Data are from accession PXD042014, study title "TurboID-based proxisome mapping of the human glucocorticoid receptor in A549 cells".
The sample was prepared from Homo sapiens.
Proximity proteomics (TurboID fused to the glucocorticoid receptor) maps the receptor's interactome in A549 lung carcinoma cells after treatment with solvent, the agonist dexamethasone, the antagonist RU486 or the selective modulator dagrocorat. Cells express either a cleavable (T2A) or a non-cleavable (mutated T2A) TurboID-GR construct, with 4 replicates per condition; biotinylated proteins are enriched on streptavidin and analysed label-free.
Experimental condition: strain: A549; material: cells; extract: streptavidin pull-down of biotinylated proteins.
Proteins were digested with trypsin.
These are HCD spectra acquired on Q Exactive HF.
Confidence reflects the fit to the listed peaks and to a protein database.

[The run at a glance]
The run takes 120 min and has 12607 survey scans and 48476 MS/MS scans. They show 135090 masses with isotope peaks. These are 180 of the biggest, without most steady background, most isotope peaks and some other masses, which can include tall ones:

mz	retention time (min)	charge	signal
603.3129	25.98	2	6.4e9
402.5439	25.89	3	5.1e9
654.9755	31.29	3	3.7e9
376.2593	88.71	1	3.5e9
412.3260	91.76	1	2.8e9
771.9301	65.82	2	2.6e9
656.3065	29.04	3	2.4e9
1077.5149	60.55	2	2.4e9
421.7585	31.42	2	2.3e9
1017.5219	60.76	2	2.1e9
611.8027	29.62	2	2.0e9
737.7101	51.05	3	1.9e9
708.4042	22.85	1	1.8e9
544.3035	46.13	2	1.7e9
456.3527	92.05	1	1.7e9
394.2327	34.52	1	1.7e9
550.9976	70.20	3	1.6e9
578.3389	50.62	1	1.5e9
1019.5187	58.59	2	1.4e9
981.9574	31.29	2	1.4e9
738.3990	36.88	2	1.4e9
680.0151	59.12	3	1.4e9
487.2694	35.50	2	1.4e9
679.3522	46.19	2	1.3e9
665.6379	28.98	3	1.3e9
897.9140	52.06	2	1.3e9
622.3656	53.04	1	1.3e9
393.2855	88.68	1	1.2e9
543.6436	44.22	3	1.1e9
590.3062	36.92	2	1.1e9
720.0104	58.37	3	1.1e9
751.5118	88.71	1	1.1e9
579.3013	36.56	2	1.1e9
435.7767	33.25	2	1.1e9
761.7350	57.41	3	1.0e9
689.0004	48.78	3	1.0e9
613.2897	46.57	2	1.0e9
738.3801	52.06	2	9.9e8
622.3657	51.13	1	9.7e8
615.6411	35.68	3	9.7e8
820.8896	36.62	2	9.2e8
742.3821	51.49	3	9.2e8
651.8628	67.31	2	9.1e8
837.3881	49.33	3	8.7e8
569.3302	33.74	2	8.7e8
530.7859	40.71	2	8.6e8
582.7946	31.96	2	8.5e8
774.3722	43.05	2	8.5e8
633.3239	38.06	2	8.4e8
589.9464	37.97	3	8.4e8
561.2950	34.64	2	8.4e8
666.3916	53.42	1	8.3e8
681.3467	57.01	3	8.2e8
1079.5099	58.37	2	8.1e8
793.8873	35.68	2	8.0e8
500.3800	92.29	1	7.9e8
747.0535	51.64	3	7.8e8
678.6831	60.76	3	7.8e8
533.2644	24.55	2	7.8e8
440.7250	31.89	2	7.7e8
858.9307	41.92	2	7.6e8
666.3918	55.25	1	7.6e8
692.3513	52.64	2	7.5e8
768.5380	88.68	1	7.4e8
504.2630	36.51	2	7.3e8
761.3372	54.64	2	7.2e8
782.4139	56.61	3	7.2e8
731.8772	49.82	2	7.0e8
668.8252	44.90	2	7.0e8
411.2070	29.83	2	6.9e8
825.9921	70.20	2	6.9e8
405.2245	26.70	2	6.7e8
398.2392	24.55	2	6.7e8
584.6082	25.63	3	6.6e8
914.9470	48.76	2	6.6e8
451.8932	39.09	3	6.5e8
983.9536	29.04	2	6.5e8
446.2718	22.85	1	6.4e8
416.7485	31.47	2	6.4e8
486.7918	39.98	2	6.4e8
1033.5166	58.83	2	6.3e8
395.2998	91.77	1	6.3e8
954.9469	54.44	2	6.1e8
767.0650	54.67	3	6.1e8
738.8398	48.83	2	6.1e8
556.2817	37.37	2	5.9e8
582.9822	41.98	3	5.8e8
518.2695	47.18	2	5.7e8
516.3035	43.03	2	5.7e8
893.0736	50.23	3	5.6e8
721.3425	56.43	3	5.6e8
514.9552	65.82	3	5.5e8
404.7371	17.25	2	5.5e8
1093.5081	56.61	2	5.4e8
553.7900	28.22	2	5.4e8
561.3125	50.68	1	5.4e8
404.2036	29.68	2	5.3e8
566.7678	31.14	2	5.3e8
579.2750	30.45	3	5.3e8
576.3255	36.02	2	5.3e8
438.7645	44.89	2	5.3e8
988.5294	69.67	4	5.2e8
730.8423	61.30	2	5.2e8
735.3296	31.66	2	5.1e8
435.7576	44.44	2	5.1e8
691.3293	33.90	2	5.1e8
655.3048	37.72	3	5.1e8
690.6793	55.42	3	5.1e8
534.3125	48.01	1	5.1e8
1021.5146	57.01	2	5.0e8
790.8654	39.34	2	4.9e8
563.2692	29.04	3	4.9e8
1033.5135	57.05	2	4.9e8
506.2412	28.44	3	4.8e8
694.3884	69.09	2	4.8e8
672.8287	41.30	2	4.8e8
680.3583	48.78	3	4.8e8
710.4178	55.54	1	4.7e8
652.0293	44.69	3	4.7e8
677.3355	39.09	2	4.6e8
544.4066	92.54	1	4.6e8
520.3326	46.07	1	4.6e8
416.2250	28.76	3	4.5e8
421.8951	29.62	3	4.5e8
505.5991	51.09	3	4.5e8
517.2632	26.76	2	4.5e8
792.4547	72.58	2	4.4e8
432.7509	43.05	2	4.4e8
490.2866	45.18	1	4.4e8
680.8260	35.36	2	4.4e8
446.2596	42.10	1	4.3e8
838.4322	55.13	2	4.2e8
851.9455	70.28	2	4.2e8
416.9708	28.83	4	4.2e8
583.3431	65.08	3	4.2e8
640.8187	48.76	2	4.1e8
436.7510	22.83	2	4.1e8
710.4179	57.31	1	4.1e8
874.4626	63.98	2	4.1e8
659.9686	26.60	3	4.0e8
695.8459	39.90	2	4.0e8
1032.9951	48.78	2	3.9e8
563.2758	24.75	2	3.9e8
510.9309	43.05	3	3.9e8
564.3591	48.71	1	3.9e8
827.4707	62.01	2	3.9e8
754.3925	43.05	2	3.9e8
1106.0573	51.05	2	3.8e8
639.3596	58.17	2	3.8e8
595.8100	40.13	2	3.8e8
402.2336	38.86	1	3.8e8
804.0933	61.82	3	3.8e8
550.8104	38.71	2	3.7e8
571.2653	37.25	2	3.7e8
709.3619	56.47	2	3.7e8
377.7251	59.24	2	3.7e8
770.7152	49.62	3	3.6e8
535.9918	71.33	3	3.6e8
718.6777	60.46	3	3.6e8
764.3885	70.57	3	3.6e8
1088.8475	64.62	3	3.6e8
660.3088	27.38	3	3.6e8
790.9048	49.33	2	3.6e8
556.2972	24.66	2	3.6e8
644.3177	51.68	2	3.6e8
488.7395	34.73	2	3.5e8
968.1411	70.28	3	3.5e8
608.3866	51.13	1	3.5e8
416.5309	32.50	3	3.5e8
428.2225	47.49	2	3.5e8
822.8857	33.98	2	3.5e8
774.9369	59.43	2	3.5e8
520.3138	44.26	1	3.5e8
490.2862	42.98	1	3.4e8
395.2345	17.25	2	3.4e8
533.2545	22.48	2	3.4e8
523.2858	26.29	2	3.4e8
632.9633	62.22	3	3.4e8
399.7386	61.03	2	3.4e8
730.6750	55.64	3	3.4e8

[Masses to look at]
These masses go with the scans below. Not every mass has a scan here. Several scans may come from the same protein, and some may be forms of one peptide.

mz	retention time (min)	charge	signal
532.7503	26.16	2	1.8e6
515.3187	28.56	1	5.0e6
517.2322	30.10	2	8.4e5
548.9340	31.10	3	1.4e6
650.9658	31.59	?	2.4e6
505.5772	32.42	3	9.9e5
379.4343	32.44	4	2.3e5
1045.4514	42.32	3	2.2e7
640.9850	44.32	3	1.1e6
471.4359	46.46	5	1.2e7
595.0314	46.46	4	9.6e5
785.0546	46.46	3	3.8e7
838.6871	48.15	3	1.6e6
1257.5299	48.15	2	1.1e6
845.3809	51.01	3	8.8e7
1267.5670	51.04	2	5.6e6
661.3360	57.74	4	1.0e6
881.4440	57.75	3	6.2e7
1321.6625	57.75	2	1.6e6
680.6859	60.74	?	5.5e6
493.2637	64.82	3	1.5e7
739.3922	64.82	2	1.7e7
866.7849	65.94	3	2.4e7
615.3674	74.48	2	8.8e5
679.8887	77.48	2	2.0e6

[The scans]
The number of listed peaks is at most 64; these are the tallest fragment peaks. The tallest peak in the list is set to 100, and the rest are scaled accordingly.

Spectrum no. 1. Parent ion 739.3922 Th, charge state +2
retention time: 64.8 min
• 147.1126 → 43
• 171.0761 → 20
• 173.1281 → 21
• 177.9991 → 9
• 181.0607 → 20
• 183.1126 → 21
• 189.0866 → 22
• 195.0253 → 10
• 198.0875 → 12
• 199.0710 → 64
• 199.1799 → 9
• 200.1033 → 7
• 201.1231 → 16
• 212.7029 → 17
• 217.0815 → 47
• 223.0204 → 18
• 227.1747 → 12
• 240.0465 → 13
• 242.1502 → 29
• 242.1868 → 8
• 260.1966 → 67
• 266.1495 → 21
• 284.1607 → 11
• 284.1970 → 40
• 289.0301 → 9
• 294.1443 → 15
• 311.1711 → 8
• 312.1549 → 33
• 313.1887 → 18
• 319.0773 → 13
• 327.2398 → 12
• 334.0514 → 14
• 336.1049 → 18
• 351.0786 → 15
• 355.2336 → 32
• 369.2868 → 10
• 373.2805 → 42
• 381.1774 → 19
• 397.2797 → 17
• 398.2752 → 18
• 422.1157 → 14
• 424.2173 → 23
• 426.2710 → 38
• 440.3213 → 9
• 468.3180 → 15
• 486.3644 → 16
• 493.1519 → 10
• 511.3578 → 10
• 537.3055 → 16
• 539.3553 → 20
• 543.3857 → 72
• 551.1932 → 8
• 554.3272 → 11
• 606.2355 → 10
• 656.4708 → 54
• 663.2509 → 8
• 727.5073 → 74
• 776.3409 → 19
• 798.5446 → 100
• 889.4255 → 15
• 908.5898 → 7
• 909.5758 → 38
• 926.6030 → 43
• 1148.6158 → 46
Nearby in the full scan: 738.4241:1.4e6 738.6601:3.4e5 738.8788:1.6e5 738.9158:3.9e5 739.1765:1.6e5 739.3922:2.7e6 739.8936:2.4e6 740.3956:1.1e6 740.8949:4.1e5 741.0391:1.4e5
Explained peaks: 147.1126 [y1 +K]; 260.1966 [y2 +L]; 373.2805 [y3 +I]; 486.3644 [y4 +L]; 543.3857 [y5 +G]; 656.4708 [y6 +L]; 727.5073 [y7 +A]; 798.5446 [y8 +A]; 926.6030 [y9 +Q]; 1148.6158 [y10 +C(+119.00)]; 217.0815 [b2 +ES]; 242.1868 [y2-H2O]; 909.5758 [y9-NH3]; 199.0710 [b2-H2O]; 312.1549 [b3-H2O]; 189.0866 [a2]; 173.1281 [internal SL-CO]; 183.1126 [internal SL-H2O]; 199.1799 [internal LI-CO]; 200.1033 [internal QA]; 201.1231 [internal SL]; 227.1747 [internal LI]; 242.1502 [internal ALG]; 284.1970 [internal LGL]; 313.1887 [internal AALG]; 336.1049 [internal LC(+119.00)]; 351.0786 [internal C(+119.00)Q]; 355.2336 [internal ALGL]; 397.2797 [internal LGLI]; 422.1157 [internal C(+119.00)QA]; 493.1519 [internal C(+119.00)QAA]; 551.1932 [internal SLC(+119.00)Q]
Suggested sequence: ESLC(+119.00)QAALGLILK
Certainty: probable
Alternative assignments: none

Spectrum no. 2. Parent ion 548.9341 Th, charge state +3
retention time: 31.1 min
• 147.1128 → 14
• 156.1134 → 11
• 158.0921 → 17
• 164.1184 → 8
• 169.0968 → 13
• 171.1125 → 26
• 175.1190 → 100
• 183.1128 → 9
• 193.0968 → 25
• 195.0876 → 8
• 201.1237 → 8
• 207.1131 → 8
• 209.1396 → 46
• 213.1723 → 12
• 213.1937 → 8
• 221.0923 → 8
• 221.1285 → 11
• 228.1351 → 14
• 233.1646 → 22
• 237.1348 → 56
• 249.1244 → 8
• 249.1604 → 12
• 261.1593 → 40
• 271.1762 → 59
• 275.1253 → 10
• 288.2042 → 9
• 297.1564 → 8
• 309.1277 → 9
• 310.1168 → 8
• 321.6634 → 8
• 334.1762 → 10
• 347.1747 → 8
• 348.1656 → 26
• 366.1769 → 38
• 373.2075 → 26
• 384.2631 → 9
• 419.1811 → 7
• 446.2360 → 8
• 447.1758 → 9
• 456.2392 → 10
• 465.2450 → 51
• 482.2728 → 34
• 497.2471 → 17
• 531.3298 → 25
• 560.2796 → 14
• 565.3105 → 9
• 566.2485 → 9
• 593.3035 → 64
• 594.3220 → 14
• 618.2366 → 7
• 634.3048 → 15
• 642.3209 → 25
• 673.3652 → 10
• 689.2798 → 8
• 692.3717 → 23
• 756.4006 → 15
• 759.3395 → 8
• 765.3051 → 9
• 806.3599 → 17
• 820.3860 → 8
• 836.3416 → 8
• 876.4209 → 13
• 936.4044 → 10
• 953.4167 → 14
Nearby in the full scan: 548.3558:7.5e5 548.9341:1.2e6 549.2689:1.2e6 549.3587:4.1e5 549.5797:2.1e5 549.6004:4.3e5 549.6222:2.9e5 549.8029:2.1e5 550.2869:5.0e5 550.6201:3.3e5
Explained peaks: 497.2471 [y5]; 249.1244 [y5^2+]; 634.3048 [y6 +H]; 806.3599 [y8 +GD]; 953.4167 [y9 +F]; 237.1348 [b2 +HV]; 366.1769 [b3 +E]; 465.2450 [b4 +V]; 593.3035 [b5 +Q]; 297.1564 [b5^2+]; 692.3717 [b6 +V]; 171.1125 [y2-H2O]; 936.4044 [y9-NH3]; 348.1656 [b3-H2O]; 209.1396 [a2]; 565.3105 [a5]; 309.1277 [internal HGN]; 310.1168 [internal GDH]; 447.1758 [internal GDHH]
Suggested sequence: HVEVQVFGDHHGNAV
Certainty: secure
Alternative assignments: none

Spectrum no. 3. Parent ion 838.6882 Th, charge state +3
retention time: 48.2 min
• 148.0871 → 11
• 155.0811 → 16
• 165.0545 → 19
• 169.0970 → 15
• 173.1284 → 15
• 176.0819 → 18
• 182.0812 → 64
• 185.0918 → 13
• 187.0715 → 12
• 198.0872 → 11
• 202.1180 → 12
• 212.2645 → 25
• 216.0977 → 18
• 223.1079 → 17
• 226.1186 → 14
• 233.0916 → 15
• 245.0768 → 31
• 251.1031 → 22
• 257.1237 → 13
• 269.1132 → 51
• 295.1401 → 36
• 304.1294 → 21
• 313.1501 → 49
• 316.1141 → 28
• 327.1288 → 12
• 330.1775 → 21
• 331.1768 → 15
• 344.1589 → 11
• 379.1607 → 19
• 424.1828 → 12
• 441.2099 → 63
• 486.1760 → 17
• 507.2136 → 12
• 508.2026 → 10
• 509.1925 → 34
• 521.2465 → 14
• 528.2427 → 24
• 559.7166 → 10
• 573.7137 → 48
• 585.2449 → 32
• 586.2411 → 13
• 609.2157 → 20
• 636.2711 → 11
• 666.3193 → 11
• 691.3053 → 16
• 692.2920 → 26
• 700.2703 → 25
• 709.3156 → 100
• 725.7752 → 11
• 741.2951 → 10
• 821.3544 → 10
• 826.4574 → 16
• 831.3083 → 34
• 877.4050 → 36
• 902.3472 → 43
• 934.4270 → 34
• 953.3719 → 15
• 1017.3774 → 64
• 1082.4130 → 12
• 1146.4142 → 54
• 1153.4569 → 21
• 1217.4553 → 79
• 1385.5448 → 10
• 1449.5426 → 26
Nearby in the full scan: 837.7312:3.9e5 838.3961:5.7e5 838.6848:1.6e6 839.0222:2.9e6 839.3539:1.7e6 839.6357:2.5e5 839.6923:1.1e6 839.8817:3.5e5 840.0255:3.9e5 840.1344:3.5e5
Explained peaks: 182.0812 [y1 +Y]; 269.1132 [y2 +S]; 709.3156 [y6]; 877.4050 [y8 +PA]; 934.4270 [y9 +G]; 486.1760 [b4]; 585.2449 [b5 +V]; 700.2703 [b6 +D]; 831.3083 [b7 +M]; 902.3472 [b8 +A]; 1017.3774 [b9 +D]; 509.1925 [b9^2+]; 1146.4142 [b10 +E]; 573.7137 [b10^2+]; 1217.4553 [b11 +A]; 251.1031 [y2-H2O]; 379.1607 [y3-H2O]; 508.2026 [y4-NH3]; 691.3053 [y6-H2O]; 692.2920 [y6-NH3]; 521.2465 [b5-CH4SO]; 636.2711 [b6-CH4SO]; 953.3719 [b9-CH4SO]; 1153.4569 [b11-CH4SO]; 1449.5426 [b13-H2O]; 155.0811 [internal GP]; 169.0970 [internal PA]; 185.0918 [internal PS]; 187.0715 [internal AD]; 198.0872 [internal SQ-H2O]; 216.0977 [internal SQ]; 226.1186 [internal GPA]; 245.0768 [internal DE]; 257.1237 [internal QQ]; 295.1401 [internal PSQ-H2O]; 313.1501 [internal PSQ]; 316.1141 [internal ADE]; 344.1589 [internal SQQ]; 441.2099 [internal PSQQ]; 528.2427 [internal PSQQS]
Suggested sequence: NSM(+15.99)HVDMADEAYSIGPAPSQQSY
Certainty: secure
Alternative assignments: none

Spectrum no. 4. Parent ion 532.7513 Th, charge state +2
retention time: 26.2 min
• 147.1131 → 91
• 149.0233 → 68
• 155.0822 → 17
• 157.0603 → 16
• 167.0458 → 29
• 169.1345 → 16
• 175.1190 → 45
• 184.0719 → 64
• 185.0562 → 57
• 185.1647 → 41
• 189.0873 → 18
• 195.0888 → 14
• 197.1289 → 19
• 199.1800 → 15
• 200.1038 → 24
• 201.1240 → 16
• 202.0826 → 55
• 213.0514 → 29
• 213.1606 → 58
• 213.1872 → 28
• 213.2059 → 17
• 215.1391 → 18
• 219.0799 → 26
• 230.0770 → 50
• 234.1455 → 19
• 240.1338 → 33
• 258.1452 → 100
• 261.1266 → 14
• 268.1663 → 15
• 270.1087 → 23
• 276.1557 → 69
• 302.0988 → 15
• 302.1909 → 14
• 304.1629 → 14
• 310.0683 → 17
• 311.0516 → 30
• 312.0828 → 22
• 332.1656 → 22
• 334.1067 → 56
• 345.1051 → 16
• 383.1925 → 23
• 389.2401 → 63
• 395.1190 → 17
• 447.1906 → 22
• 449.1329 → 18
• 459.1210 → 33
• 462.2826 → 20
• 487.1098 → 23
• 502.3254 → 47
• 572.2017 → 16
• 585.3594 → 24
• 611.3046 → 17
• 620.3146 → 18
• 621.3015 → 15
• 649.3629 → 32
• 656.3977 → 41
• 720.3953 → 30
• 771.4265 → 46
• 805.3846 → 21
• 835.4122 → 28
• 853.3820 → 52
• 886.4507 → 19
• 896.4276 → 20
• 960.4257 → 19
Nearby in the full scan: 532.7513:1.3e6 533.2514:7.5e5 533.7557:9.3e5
Explained peaks: 147.1131 [y1 +K]; 276.1557 [y2 +E]; 389.2401 [y3 +I]; 502.3254 [y4 +L]; 649.3629 [y5 +M(+15.99)]; 720.3953 [y6 +A]; 230.0770 [b2 +ND]; 345.1051 [b3 +D]; 258.1452 [y2-H2O]; 585.3594 [y5-CH4SO]; 656.3977 [y6-CH4SO]; 771.4265 [y7-CH4SO]; 886.4507 [y8-CH4SO]; 213.0514 [b2-NH3]; 202.0826 [a2]; 302.0988 [internal DDA]; 332.1656 [internal AM(+15.99)L]; 334.1067 [internal DAM(+15.99)]; 447.1906 [internal DAM(+15.99)L]; 449.1329 [internal DDAM(+15.99)]
Suggested sequence: NDDAM(+15.99)LIEK
Certainty: secure
Alternative assignments: none

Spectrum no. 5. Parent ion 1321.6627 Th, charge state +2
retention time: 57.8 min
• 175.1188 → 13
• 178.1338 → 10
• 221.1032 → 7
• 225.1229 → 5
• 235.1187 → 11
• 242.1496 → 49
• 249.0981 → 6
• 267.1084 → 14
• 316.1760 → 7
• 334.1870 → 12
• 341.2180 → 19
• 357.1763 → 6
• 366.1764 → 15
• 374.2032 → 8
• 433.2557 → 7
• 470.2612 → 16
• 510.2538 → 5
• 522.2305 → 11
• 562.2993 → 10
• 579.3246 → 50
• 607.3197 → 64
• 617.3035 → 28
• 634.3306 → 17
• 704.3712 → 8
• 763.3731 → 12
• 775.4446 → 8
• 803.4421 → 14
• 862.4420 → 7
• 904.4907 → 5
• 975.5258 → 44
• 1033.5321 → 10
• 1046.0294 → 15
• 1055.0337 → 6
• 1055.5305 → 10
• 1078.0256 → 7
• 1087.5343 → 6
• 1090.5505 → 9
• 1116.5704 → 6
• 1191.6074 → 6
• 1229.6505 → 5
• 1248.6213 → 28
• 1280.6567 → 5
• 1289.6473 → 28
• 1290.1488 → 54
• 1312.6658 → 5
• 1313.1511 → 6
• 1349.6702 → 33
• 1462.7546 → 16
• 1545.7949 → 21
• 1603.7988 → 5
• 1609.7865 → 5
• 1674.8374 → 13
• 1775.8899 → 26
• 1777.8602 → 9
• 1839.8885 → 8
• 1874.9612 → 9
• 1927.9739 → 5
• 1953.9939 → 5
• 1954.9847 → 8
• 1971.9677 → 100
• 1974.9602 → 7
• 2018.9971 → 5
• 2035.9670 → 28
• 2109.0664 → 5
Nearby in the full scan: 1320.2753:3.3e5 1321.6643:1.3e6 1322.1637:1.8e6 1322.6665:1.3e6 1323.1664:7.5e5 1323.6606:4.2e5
Explained peaks: 175.1188 [y1 +R]; 634.3306 [y4 +W(+31.99)QL]; 763.3731 [y5 +E]; 862.4420 [y6 +V]; 975.5258 [y7 +L]; 1090.5505 [y8 +D]; 1191.6074 [y9 +T]; 1248.6213 [y10 +G]; 1349.6702 [y11 +T]; 1462.7546 [y12 +I]; 1609.7865 [y13 +M(+15.99)]; 1839.8885 [y15 +TE]; 242.1496 [b2 +LQ]; 341.2180 [b3 +V]; 470.2612 [b4 +E]; 607.3197 [b5 +H]; 704.3712 [b6 +P]; 803.4421 [b7 +V]; 904.4907 [b8 +T]; 1033.5321 [b9 +E]; 617.3035 [y4-NH3]; 1545.7949 [y13-CH4SO]; 1674.8374 [y14-CH4SO]; 1775.8899 [y15-CH4SO]; 1874.9612 [y16-CH4SO]; 2109.0664 [y18-CH4SO]; 1078.0256 [y18-H2O^2+]; 225.1229 [b2-NH3]; 1116.5704 [b10-CH4SO]; 1229.6505 [b11-CH4SO]; 1603.7988 [b15-CH4SO]; 579.3246 [a5]; 775.4446 [a7]; 1312.6658 [precursor-H2O^2+]; 1313.1511 [precursor-NH3^2+]; 235.1187 [internal HP]; 249.0981 [internal EH-H2O]; 267.1084 [internal EH]; 334.1870 [internal HPV]; 357.1763 [internal QVE]; 366.1764 [internal VEH]
Suggested sequence: LQVEHPVTEM(+15.99)ITGTDLVEW(+31.99)QLR
Certainty: probable
Alternative assignments: none

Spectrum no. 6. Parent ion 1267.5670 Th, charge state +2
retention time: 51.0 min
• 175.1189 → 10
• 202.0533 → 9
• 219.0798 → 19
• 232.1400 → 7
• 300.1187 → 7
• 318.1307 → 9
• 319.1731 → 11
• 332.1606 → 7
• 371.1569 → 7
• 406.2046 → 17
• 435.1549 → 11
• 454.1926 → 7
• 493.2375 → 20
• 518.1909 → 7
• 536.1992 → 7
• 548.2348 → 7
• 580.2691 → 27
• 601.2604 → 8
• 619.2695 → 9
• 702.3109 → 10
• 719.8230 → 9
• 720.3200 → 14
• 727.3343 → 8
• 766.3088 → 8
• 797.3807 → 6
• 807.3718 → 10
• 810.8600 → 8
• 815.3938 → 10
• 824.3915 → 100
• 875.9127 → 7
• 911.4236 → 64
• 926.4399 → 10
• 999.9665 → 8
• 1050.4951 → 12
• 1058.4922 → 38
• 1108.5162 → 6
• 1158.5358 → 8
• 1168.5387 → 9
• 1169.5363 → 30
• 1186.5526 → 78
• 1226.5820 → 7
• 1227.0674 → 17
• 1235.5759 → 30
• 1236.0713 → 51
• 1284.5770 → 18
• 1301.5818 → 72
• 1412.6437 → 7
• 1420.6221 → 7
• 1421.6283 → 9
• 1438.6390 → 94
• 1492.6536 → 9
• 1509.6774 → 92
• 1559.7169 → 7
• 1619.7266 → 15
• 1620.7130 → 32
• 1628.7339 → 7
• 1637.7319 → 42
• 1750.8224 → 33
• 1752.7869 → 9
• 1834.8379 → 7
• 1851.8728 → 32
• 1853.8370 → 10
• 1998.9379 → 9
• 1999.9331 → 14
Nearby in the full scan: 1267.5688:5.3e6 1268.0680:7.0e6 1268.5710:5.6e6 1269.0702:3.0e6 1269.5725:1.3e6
Explained peaks: 175.1189 [y1 +R]; 232.1400 [y2 +G]; 319.1731 [y3 +S]; 406.2046 [y4 +S]; 493.2375 [y5 +S]; 580.2691 [y6 +S]; 727.3343 [y7 +F]; 824.3915 [y8 +P]; 911.4236 [y9 +S]; 1058.4922 [y10 +F]; 1186.5526 [y11 +Q]; 1301.5818 [y12 +D]; 1438.6390 [y13 +H]; 719.8230 [y13^2+]; 1509.6774 [y14 +A]; 1637.7319 [y15 +Q]; 1750.8224 [y16 +L]; 875.9127 [y16^2+]; 1851.8728 [y17 +T]; 926.4399 [y17^2+]; 1998.9379 [y18 +F]; 999.9665 [y18^2+]; 1050.4951 [y19^2+ +T]; 1158.5358 [y21^2+ +TD]; 219.0798 [b2 +AM(+15.99)]; 435.1549 [b4 +TD]; 536.1992 [b5 +T]; 807.3718 [y8-NH3]; 1168.5387 [y11-H2O]; 1169.5363 [y11-NH3]; 1420.6221 [y13-H2O]; 1492.6536 [y14-NH3]; 1619.7266 [y15-H2O]; 1620.7130 [y15-NH3]; 810.8600 [y15-NH3^2+]; 1834.8379 [y17-NH3]; 371.1569 [b4-CH4SO]; 518.1909 [b5-H2O]; 619.2695 [b6-CH4SO]; 720.3200 [b7-CH4SO]; 766.3088 [b7-H2O]; 1412.6437 [b13-CH4SO]; 1559.7169 [b14-CH4SO]; 1235.5759 [precursor-CH4SO^2+]; 300.1187 [internal TDT-H2O]; 318.1307 [internal TDT]; 332.1606 [internal FSP]; 1236.0713 [precursor-CH4SO^2+ isotope]; 1421.6283 [y13-H2O isotope]; 1999.9331 [y18 isotope]
Suggested sequence: AM(+15.99)TDTFTLQAHDQFSPFSSSSGR
Certainty: secure
Alternative assignments: none

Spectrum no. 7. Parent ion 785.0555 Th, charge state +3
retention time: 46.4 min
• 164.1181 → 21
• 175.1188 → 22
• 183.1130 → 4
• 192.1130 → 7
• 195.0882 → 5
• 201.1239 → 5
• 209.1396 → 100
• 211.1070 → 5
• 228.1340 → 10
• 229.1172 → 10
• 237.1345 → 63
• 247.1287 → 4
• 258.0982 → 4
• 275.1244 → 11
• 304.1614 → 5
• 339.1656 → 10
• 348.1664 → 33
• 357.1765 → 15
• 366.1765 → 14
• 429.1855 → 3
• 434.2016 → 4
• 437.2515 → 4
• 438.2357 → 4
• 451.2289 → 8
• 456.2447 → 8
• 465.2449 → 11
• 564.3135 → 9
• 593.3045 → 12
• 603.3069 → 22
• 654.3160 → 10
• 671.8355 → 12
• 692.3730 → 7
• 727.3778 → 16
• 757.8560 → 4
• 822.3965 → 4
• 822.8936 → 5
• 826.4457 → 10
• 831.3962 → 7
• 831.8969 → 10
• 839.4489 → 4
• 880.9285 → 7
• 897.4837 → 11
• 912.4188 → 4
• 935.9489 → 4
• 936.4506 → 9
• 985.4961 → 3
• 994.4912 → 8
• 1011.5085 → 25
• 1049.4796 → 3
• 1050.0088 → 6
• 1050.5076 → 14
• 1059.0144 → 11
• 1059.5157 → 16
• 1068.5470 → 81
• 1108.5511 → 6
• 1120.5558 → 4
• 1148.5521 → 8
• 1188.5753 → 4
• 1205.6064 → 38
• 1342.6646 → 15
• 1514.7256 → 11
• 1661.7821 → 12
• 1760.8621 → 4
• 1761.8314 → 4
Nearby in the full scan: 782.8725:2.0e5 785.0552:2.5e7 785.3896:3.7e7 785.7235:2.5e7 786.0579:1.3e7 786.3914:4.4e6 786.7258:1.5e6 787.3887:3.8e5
Relative to scan 2, this peptide measures about 708.36 Da heavier. Recurring here: scan 2's b2, b3, b4, b5 and b6. Shifted by that mass, divided by the ion's charge: scan 2's y5 to 1205.6064 (y10 here), y5^2+ to 603.3069 (y10^2+ here), y6 to 1342.6646 (y11 here), y8 to 1514.7256 (y13 here), y9 to 1661.7821 (y14 here).
Explained peaks: 175.1188 [y1 +R]; 304.1614 [y2 +E]; 451.2289 [y3 +F]; 564.3135 [y4 +L]; 727.3778 [y5 +Y]; 826.4457 [y6 +V]; 897.4837 [y7 +A]; 1068.5470 [y9 +GN]; 1205.6064 [y10 +H]; 603.3069 [y10^2+]; 1342.6646 [y11 +H]; 671.8355 [y11^2+]; 1514.7256 [y13 +GD]; 757.8560 [y13^2+]; 1661.7821 [y14 +F]; 831.3962 [y14^2+]; 1760.8621 [y15 +V]; 880.9285 [y15^2+]; 994.4912 [y17^2+ +VQ]; 1059.0144 [y18^2+ +E]; 1108.5511 [y19^2+ +V]; 237.1345 [b2 +HV]; 366.1765 [b3 +E]; 465.2449 [b4 +V]; 593.3045 [b5 +Q]; 692.3730 [b6 +V]; 839.4489 [b7 +F]; 1148.5521 [b10 +GDH]; 434.2016 [y3-NH3]; 1188.5753 [y10-NH3]; 822.3965 [y14-H2O^2+]; 935.9489 [y16-H2O^2+]; 936.4506 [y16-NH3^2+]; 985.4961 [y17-H2O^2+]; 1050.0088 [y18-H2O^2+]; 1050.5076 [y18-NH3^2+]; 348.1664 [b3-H2O]; 209.1396 [a2]; 437.2515 [a4]; 1120.5558 [a10]; 195.0882 [internal HG]; 201.1239 [internal VE-CO]; 211.1070 [internal VE-H2O]; 228.1340 [internal VQ]; 229.1172 [internal VE]; 247.1287 [internal HH-CO]; 275.1244 [internal HH]; 339.1656 [internal EVQ-H2O]; 357.1765 [internal EVQ]; 456.2447 [internal VEVQ]; 822.8936 [y14-H2O^2+ isotope]; 831.8969 [y14^2+ isotope]; 1059.5157 [y18^2+ isotope]
Suggested sequence: HVEVQVFGDHHGNAVYLFER
Certainty: secure
Alternative assignments: none

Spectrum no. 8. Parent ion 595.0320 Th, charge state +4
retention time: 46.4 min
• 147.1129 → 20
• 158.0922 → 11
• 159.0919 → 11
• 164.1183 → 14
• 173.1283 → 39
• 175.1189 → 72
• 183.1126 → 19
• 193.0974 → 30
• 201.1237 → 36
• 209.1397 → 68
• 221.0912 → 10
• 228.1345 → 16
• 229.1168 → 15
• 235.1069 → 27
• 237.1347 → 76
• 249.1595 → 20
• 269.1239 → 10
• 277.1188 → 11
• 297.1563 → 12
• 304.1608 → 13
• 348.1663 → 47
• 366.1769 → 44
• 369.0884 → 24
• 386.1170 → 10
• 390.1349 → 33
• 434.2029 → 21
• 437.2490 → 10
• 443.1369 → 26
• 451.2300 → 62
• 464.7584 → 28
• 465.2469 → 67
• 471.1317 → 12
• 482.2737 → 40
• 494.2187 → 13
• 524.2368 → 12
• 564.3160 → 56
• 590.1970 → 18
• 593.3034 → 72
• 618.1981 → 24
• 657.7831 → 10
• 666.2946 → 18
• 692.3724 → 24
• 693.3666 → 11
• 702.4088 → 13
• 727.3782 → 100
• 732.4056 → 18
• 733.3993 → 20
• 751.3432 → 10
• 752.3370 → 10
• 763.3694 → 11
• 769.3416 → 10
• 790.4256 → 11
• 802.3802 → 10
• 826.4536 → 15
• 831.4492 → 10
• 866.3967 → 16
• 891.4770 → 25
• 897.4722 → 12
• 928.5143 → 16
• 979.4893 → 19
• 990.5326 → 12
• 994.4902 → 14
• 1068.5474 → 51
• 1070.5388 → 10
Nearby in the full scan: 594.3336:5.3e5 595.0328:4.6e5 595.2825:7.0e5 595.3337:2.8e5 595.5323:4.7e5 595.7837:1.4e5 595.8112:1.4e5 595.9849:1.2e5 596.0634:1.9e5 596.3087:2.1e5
Relative to scan 7, the neutral mass is about 23.95 Da heavier. The peaks in common include scan 7's b6, y1, y2, y3, y4, y5, y6 and y9.
Explained peaks: 175.1189 [y1 +R]; 304.1608 [y2 +E]; 451.2300 [y3 +F]; 564.3160 [y4 +L]; 727.3782 [y5 +Y]; 826.4536 [y6 +V]; 1068.5474 [y9 +GNA]; 237.1347 [b2 +HV]; 366.1769 [b3 +E]; 465.2469 [b4 +V]; 593.3034 [b5 +Q]; 297.1563 [b5^2+]; 692.3724 [b6 +V]; 494.2187 [b13^3+]; 158.0922 [y1-NH3]; 434.2029 [y3-NH3]; 994.4902 [y8-NH3]; 348.1663 [b3-H2O]; 209.1397 [a2]; 437.2490 [a4]; 201.1237 [internal VE-CO]; 228.1345 [internal VQ]; 229.1168 [internal VE]; 277.1188 [internal FE]; 471.1317 [internal GD(+23.96)HH]
Suggested sequence: HVEVQVFGDHHGNAVYLFER plus an aluminium ion in place of three protons (+23.958 Da), site not determined
Certainty: probable
Alternative assignments: none

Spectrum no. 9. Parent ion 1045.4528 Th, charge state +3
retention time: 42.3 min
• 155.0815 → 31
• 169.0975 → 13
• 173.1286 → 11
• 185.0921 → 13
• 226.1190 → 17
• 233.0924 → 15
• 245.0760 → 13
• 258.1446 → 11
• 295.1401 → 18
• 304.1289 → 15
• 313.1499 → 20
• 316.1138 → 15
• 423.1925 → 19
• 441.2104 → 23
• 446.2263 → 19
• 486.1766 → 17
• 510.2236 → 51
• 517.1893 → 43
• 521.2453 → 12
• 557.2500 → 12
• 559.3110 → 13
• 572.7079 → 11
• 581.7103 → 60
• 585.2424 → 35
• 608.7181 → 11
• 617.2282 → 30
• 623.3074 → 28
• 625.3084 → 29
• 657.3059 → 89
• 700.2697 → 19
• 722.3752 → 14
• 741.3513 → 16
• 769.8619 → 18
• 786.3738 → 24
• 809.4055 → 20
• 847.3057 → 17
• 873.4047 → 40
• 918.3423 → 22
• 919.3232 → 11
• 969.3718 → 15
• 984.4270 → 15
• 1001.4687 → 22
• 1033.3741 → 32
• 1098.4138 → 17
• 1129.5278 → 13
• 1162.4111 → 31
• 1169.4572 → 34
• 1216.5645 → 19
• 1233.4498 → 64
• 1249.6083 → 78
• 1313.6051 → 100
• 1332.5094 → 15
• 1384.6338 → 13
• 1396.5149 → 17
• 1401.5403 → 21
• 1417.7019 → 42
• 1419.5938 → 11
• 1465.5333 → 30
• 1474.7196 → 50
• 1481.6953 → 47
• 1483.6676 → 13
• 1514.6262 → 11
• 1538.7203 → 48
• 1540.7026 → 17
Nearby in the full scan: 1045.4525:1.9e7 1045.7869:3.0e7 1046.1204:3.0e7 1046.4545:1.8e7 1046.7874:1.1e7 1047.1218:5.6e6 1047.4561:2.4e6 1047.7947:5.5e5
Explained peaks: 423.1925 [y3 +M(+15.99)EK]; 510.2236 [y4 +S]; 623.3074 [y5 +L]; 786.3738 [y6 +Y]; 873.4047 [y7 +S]; 1001.4687 [y8 +Q]; 1129.5278 [y9 +Q]; 1216.5645 [y10 +S]; 1313.6051 [y11 +P]; 657.3059 [y11^2+]; 1384.6338 [y12 +A]; 1481.6953 [y13 +P]; 741.3513 [y13^2+]; 1538.7203 [y14 +G]; 769.8619 [y14^2+]; 847.3057 [b7]; 918.3423 [b8 +A]; 1033.3741 [b9 +D]; 517.1893 [b9^2+]; 1162.4111 [b10 +E]; 581.7103 [b10^2+]; 1233.4498 [b11 +A]; 617.2282 [b11^2+]; 1396.5149 [b12 +Y]; 258.1446 [y2-H2O]; 446.2263 [y4-CH4SO]; 559.3110 [y5-CH4SO]; 722.3752 [y6-CH4SO]; 809.4055 [y7-CH4SO]; 984.4270 [y8-NH3]; 1249.6083 [y11-CH4SO]; 625.3084 [y11-CH4SO^2+]; 1417.7019 [y13-CH4SO]; 1474.7196 [y14-CH4SO]; 572.7079 [b10-H2O^2+]; 608.7181 [b11-NH3^2+]; 1465.5333 [b13-H2O]; 155.0815 [internal GP]; 169.0975 [internal PA]; 185.0921 [internal PS]; 226.1190 [internal GPA]; 245.0760 [internal DE]; 295.1401 [internal PSQ-H2O]; 313.1499 [internal PSQ]; 316.1138 [internal ADE]; 441.2104 [internal PSQQ]
Suggested sequence: NSMHVDM(+31.99)ADEAYSIGPAPSQQSYLSM(+15.99)EK
Certainty: uncertain
Alternative assignments: NSM(+31.99)HVDMADEAYSIGPAPSQQSYLSM(+15.99)EK - uncertain
The doubt is over which residue is modified.

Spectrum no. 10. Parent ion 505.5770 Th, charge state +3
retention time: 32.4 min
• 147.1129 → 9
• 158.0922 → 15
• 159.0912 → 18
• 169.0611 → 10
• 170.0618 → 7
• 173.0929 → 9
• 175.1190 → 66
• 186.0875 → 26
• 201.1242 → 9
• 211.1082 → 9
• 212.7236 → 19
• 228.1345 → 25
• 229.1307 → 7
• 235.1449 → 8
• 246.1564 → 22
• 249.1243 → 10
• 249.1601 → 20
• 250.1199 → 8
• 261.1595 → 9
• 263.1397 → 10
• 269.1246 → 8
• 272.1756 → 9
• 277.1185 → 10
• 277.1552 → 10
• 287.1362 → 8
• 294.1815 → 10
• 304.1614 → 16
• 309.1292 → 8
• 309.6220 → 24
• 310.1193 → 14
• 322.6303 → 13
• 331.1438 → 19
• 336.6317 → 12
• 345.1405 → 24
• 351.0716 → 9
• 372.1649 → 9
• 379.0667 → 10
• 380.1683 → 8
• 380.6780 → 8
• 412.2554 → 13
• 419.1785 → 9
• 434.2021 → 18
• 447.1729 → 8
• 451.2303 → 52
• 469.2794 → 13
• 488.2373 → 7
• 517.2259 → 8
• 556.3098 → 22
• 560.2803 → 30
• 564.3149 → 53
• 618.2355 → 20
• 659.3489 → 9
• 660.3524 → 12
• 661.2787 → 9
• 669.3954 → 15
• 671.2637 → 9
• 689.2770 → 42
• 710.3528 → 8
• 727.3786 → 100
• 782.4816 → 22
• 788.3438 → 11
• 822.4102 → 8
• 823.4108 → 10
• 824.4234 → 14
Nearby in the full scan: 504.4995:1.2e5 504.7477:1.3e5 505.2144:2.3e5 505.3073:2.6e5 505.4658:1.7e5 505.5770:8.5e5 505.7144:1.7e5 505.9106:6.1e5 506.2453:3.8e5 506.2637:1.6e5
Relative to scan 7, this peptide measures about 838.44 Da lighter. Shared peaks include that scan's y1, y2, y3, y4 and y5.
Explained peaks: 175.1190 [y1 +R]; 304.1614 [y2 +E]; 451.2303 [y3 +F]; 564.3149 [y4 +L]; 727.3786 [y5 +Y]; 447.1729 [b4]; 618.2355 [b6 +GN]; 309.6220 [b6^2+]; 689.2770 [b7 +A]; 345.1405 [b7^2+]; 788.3438 [b8 +V]; 158.0922 [y1-NH3]; 287.1362 [y2-NH3]; 434.2021 [y3-NH3]; 710.3528 [y5-NH3]; 671.2637 [b7-H2O]; 336.6317 [b7-NH3^2+]; 419.1785 [a4]; 661.2787 [a7]; 186.0875 [internal NA]; 235.1449 [internal VY-CO]; 249.1243 [internal FE-CO]; 249.1601 [internal YL-CO]; 261.1595 [internal LF]; 263.1397 [internal VY]; 277.1185 [internal FE]; 277.1552 [internal YL]; 309.1292 [internal HGN]; 380.1683 [internal HGNA]
Suggested sequence: GDHHGNAVYLFER
Certainty: secure
Alternative assignments: none

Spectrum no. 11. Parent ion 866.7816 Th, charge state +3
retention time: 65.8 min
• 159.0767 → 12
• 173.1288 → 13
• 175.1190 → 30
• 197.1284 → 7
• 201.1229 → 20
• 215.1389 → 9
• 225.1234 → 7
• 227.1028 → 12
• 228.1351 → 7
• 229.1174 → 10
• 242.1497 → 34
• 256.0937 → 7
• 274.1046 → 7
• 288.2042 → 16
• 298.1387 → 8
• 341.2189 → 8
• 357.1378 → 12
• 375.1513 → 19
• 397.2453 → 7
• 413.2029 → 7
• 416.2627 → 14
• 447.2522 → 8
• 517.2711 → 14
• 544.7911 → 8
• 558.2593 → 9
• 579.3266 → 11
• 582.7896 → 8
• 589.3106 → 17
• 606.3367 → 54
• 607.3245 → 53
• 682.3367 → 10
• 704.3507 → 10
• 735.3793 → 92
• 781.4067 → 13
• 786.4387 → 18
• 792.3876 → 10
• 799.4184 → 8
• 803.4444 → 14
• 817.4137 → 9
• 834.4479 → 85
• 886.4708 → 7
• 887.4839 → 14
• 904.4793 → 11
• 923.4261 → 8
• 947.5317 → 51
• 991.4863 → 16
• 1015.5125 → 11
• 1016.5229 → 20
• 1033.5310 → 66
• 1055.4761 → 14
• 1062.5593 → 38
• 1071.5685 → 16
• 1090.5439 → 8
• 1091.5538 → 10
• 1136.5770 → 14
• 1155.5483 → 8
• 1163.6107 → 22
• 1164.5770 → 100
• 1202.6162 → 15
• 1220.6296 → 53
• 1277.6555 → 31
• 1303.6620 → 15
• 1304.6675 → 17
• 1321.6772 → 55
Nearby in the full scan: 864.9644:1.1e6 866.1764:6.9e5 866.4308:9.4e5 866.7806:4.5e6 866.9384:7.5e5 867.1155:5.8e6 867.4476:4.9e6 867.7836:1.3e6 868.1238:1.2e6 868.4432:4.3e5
Relative to scan 5, the neutral mass is about 43.99 Da lighter. Recurring here: scan 5's b2, b3, b5, b7, b9 and y1.
Explained peaks: 175.1190 [y1 +R]; 288.2042 [y2 +L]; 416.2627 [y3 +Q]; 606.3367 [y4 +W(+3.99)]; 735.3793 [y5 +E]; 834.4479 [y6 +V]; 947.5317 [y7 +L]; 1062.5593 [y8 +D]; 1163.6107 [y9 +T]; 1220.6296 [y10 +G]; 1321.6772 [y11 +T]; 242.1497 [b2 +LQ]; 341.2189 [b3 +V]; 607.3245 [b5 +EH]; 803.4444 [b7 +PV]; 1033.5310 [b9 +TE]; 517.2711 [b9^2+]; 1164.5770 [b10 +M]; 582.7896 [b10^2+]; 1277.6555 [b11 +I]; 817.4137 [y6-NH3]; 1202.6162 [y10-H2O]; 1303.6620 [y11-H2O]; 225.1234 [b2-NH3]; 589.3106 [b5-H2O]; 886.4708 [b8-H2O]; 1015.5125 [b9-H2O]; 579.3266 [a5]; 1136.5770 [a10]; 159.0767 [internal TG]; 173.1288 [internal VT-CO]; 197.1284 [internal PV]; 201.1229 [internal VT]; 215.1389 [internal IT]; 228.1351 [internal QV]; 229.1174 [internal VE]; 256.0937 [internal GTD-H2O]; 274.1046 [internal GTD]; 375.1513 [internal TGTD]; 558.2593 [internal PVTEM]; 1304.6675 [y11-H2O isotope]
Suggested sequence: LQVEHPVTEMITGTDLVEW(+3.99)QLR
Certainty: probable
Alternative assignments: none

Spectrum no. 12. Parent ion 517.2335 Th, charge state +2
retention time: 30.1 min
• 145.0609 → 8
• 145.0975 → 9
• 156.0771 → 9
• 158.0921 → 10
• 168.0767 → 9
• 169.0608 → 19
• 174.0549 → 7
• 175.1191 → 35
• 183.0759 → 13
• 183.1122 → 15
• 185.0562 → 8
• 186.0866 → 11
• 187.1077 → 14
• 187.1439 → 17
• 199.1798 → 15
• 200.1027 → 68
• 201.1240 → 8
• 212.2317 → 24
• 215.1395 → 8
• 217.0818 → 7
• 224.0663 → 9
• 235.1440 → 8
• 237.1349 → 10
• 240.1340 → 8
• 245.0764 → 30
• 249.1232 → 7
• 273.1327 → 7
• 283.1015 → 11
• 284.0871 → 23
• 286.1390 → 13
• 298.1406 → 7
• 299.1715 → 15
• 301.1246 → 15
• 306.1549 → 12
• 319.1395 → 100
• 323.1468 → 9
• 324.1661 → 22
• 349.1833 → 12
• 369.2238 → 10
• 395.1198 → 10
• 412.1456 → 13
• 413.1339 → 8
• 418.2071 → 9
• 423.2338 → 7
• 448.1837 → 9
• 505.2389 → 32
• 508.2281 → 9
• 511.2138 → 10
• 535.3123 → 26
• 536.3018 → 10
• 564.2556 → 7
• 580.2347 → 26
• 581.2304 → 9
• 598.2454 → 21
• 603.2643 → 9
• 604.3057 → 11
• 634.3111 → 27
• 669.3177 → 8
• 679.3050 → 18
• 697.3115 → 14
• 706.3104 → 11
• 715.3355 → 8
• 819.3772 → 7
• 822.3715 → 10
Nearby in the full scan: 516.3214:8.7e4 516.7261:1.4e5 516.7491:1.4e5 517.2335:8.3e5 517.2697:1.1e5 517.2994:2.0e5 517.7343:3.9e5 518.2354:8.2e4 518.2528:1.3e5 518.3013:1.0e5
Explained peaks: 319.1395 [y2 +HY]; 418.2071 [y3 +V]; 505.2389 [y4 +S]; 604.3057 [y5 +V]; 186.0866 [b2 +QG]; 168.0767 [b2-H2O]; 169.0608 [b2-NH3]; 283.1015 [b3-H2O]; 284.0871 [b3-NH3]; 412.1456 [b4-H2O]; 511.2138 [b5-H2O]; 598.2454 [b6-H2O]; 697.3115 [b7-H2O]; 158.0921 [a2]; 508.2281 [precursor-H2O^2+]; 306.1549 [internal SVH-H2O]; 324.1661 [internal SVH]; 423.2338 [internal VSVH]
Suggested sequence: QGDEVSVHY
Certainty: secure
Alternative assignments: none

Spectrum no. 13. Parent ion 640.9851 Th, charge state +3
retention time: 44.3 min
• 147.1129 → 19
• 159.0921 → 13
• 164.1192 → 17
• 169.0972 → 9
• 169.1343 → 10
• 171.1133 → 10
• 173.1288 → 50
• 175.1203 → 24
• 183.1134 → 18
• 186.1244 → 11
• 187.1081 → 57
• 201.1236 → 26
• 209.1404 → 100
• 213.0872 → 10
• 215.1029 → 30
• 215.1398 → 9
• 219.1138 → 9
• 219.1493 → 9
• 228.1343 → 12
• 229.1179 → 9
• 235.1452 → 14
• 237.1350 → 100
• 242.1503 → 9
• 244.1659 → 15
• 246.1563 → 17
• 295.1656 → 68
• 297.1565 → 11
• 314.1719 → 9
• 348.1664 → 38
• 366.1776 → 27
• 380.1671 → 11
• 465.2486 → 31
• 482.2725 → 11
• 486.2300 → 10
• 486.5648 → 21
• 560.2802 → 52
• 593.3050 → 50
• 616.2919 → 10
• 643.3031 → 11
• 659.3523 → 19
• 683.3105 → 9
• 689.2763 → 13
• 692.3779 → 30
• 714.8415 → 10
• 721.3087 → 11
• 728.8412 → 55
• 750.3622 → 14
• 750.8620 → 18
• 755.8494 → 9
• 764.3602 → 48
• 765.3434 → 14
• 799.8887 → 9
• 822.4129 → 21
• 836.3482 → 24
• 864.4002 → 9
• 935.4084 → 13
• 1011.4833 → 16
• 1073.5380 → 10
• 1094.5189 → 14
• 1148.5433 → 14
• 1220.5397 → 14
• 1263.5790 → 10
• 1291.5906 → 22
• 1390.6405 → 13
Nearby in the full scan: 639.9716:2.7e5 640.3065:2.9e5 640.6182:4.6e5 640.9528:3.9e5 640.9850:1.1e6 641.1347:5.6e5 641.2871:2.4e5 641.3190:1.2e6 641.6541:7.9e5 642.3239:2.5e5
Relative to scan 2, the neutral mass is about 276.15 Da heavier. Recurring here: that scan's b2, b3, b4, b5, b5^2+ and b6.
Explained peaks: 295.1656 [y2 +YL]; 237.1350 [b2 +HV]; 366.1776 [b3 +E]; 465.2486 [b4 +V]; 593.3050 [b5 +Q]; 297.1565 [b5^2+]; 692.3779 [b6 +V]; 1011.4833 [b9 +FGD]; 1148.5433 [b10 +H]; 643.3031 [b11^2+ +H]; 728.8412 [b13^2+ +GN]; 764.3602 [b14^2+ +A]; 348.1664 [b3-H2O]; 822.4129 [b7-NH3]; 755.8494 [b14-NH3^2+]; 209.1404 [a2]; 171.1133 [internal AV]; 201.1236 [internal VE-CO]; 228.1343 [internal VQ]; 229.1179 [internal VE]; 380.1671 [internal HGNA]
Suggested sequence: HVEVQVFGDHHGNAVYL
Certainty: secure
Alternative assignments: none

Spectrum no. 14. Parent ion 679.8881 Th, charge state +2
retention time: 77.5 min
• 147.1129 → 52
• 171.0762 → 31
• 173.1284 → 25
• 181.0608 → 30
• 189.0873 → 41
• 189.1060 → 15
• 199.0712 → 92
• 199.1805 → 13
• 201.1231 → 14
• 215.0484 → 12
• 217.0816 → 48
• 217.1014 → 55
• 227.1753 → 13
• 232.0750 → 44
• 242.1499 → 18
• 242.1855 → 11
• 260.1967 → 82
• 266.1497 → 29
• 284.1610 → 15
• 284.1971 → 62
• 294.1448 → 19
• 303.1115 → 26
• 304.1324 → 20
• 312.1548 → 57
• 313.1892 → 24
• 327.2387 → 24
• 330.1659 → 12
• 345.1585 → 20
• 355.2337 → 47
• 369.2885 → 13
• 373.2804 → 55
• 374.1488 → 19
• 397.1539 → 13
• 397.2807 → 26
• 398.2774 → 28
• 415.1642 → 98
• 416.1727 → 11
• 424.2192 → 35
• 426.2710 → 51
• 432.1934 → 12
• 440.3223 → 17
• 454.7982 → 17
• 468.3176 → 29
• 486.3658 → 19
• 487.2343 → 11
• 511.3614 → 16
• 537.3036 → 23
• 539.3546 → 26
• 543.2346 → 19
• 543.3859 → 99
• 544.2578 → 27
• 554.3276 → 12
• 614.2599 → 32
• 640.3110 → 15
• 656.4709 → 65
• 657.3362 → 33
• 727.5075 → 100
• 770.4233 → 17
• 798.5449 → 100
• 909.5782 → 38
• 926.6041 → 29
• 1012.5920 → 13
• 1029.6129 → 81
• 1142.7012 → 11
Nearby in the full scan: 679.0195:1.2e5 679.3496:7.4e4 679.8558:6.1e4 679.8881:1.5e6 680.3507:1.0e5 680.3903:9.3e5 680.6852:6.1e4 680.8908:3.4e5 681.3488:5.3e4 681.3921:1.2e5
Compared with scan 1, this peptide measures about 119.01 Da lighter. Recurring here: scan 1's y2, y3, y4, y5, y6, y7, y8 and y9. Moved by the same mass: that scan's y10 to 1029.6129.
Explained peaks: 147.1129 [y1 +K]; 260.1967 [y2 +L]; 373.2804 [y3 +I]; 486.3658 [y4 +L]; 543.3859 [y5 +G]; 656.4709 [y6 +L]; 727.5075 [y7 +A]; 798.5449 [y8 +A]; 926.6041 [y9 +Q]; 1029.6129 [y10 +C]; 1142.7012 [y11 +L]; 217.0816 [b2 +ES]; 330.1659 [b3 +L]; 242.1855 [y2-H2O]; 909.5782 [y9-NH3]; 1012.5920 [y10-NH3]; 199.0712 [b2-H2O]; 312.1548 [b3-H2O]; 415.1642 [b4-H2O]; 614.2599 [b6-H2O]; 189.0873 [a2]; 173.1284 [internal SL-CO]; 189.1060 [internal LC-CO]; 199.1805 [internal LI-CO]; 201.1231 [internal SL]; 217.1014 [internal LC]; 227.1753 [internal LI]; 232.0750 [internal CQ]; 242.1499 [internal ALG]; 284.1971 [internal LGL]; 303.1115 [internal CQA]; 304.1324 [internal SLC]; 313.1892 [internal AALG]; 345.1585 [internal LCQ]; 355.2337 [internal ALGL]; 374.1488 [internal CQAA]; 397.2807 [internal LGLI]; 432.1934 [internal SLCQ]
Suggested sequence: ESLCQAALGLILK
Certainty: secure
Alternative assignments: none

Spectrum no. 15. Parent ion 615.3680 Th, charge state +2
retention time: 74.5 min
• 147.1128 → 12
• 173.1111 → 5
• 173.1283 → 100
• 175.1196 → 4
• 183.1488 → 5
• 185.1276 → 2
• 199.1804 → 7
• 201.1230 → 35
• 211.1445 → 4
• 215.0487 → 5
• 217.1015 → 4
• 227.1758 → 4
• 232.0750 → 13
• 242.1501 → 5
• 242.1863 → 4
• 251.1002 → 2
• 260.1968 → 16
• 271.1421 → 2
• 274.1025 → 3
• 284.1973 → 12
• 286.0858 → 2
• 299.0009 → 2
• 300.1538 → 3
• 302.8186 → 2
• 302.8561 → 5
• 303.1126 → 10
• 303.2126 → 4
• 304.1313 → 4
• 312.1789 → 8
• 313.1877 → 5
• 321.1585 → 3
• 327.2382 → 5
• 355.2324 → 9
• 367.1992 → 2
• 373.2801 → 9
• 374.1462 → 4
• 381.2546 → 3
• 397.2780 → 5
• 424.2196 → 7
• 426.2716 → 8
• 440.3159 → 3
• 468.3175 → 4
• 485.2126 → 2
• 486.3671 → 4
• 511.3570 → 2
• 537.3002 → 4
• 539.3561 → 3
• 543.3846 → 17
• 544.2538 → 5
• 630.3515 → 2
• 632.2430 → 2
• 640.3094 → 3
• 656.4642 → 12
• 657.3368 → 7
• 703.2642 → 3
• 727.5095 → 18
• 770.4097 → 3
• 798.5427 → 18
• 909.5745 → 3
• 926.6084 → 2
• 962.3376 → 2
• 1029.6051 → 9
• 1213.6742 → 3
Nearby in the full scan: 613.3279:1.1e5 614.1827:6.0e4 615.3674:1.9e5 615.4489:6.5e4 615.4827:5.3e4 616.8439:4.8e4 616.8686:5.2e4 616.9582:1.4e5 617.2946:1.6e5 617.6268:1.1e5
Relative to scan 14, this peptide measures about 129.04 Da lighter. The peaks in common include that scan's y3, y4, y5, y6, y7, y8, y9 and y10. Moved by the same mass: that scan's b3 to 201.1230 (b2 here).
Explained peaks: 147.1128 [y1 +K]; 260.1968 [y2 +L]; 373.2801 [y3 +I]; 486.3671 [y4 +L]; 543.3846 [y5 +G]; 656.4642 [y6 +L]; 727.5095 [y7 +A]; 798.5427 [y8 +A]; 926.6084 [y9 +Q]; 1029.6051 [y10 +C]; 201.1230 [b2 +SL]; 304.1313 [b3 +C]; 242.1863 [y2-H2O]; 909.5745 [y9-NH3]; 485.2126 [b5-H2O]; 173.1283 [a2]; 185.1276 [internal AL]; 199.1804 [internal LI-CO]; 217.1015 [internal LC]; 227.1758 [internal LI]; 232.0750 [internal CQ]; 242.1501 [internal ALG]; 271.1421 [internal QAA]; 284.1973 [internal LGL]; 303.1126 [internal CQA]; 313.1877 [internal AALG]; 355.2324 [internal ALGL]; 374.1462 [internal CQAA]; 397.2780 [internal LGLI]
Suggested sequence: SLCQAALGLILK
Certainty: secure
Alternative assignments: none

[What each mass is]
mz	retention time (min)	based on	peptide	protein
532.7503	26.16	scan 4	NDDAM(+15.99)LIEK	MCCC1
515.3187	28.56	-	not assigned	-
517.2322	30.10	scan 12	QGDEVSVHY	MCCC1
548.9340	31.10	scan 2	HVEVQVFGDHHGNAV	MCCC1
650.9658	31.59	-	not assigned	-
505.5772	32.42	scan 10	GDHHGNAVYLFER	MCCC1
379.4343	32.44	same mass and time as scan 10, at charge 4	GDHHGNAVYLFER	MCCC1
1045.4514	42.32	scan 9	NSMHVDM(+31.99)ADEAYSIGPAPSQQSYLSM(+15.99)EK (site uncertain)	MCCC1
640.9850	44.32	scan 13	HVEVQVFGDHHGNAVYL	MCCC1
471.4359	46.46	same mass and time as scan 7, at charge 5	HVEVQVFGDHHGNAVYLFER	MCCC1
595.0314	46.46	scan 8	HVEVQVFGDHHGNAVYLFER with an aluminium ion in place of three protons (+23.958 Da); the site is not settled	MCCC1
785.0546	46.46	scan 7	HVEVQVFGDHHGNAVYLFER	MCCC1
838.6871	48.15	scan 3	NSM(+15.99)HVDMADEAYSIGPAPSQQSY	MCCC1
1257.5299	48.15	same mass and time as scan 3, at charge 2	NSM(+15.99)HVDMADEAYSIGPAPSQQSY	MCCC1
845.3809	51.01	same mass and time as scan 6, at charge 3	AM(+15.99)TDTFTLQAHDQFSPFSSSSGR	MCCC1
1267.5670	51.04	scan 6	AM(+15.99)TDTFTLQAHDQFSPFSSSSGR	MCCC1
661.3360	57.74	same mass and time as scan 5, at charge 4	LQVEHPVTEM(+15.99)ITGTDLVEW(+31.99)QLR	MCCC1
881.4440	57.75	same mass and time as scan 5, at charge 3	LQVEHPVTEM(+15.99)ITGTDLVEW(+31.99)QLR	MCCC1
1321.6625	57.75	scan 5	LQVEHPVTEM(+15.99)ITGTDLVEW(+31.99)QLR	MCCC1
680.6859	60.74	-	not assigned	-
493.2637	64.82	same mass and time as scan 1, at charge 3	ESLC(+119.00)QAALGLILK	MCCC1
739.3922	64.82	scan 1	ESLC(+119.00)QAALGLILK	MCCC1
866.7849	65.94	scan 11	LQVEHPVTEMITGTDLVEW(+3.99)QLR	MCCC1
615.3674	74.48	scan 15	SLCQAALGLILK	MCCC1
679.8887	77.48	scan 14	ESLCQAALGLILK	MCCC1

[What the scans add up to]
- Scans 1, 2, 3, 4, 5, 6, 7, 8, 9, 10, 11, 12, 13, 14 and 15: 12 peptides of Methylcrotonoyl-CoA carboxylase subunit alpha, mitochondrial (MCCC1, Q96RQ3). These scans cover residues 85-112, 240-248, 255-274, 340-361, 422-430, 506-518 and 521-543 of its 725 residues.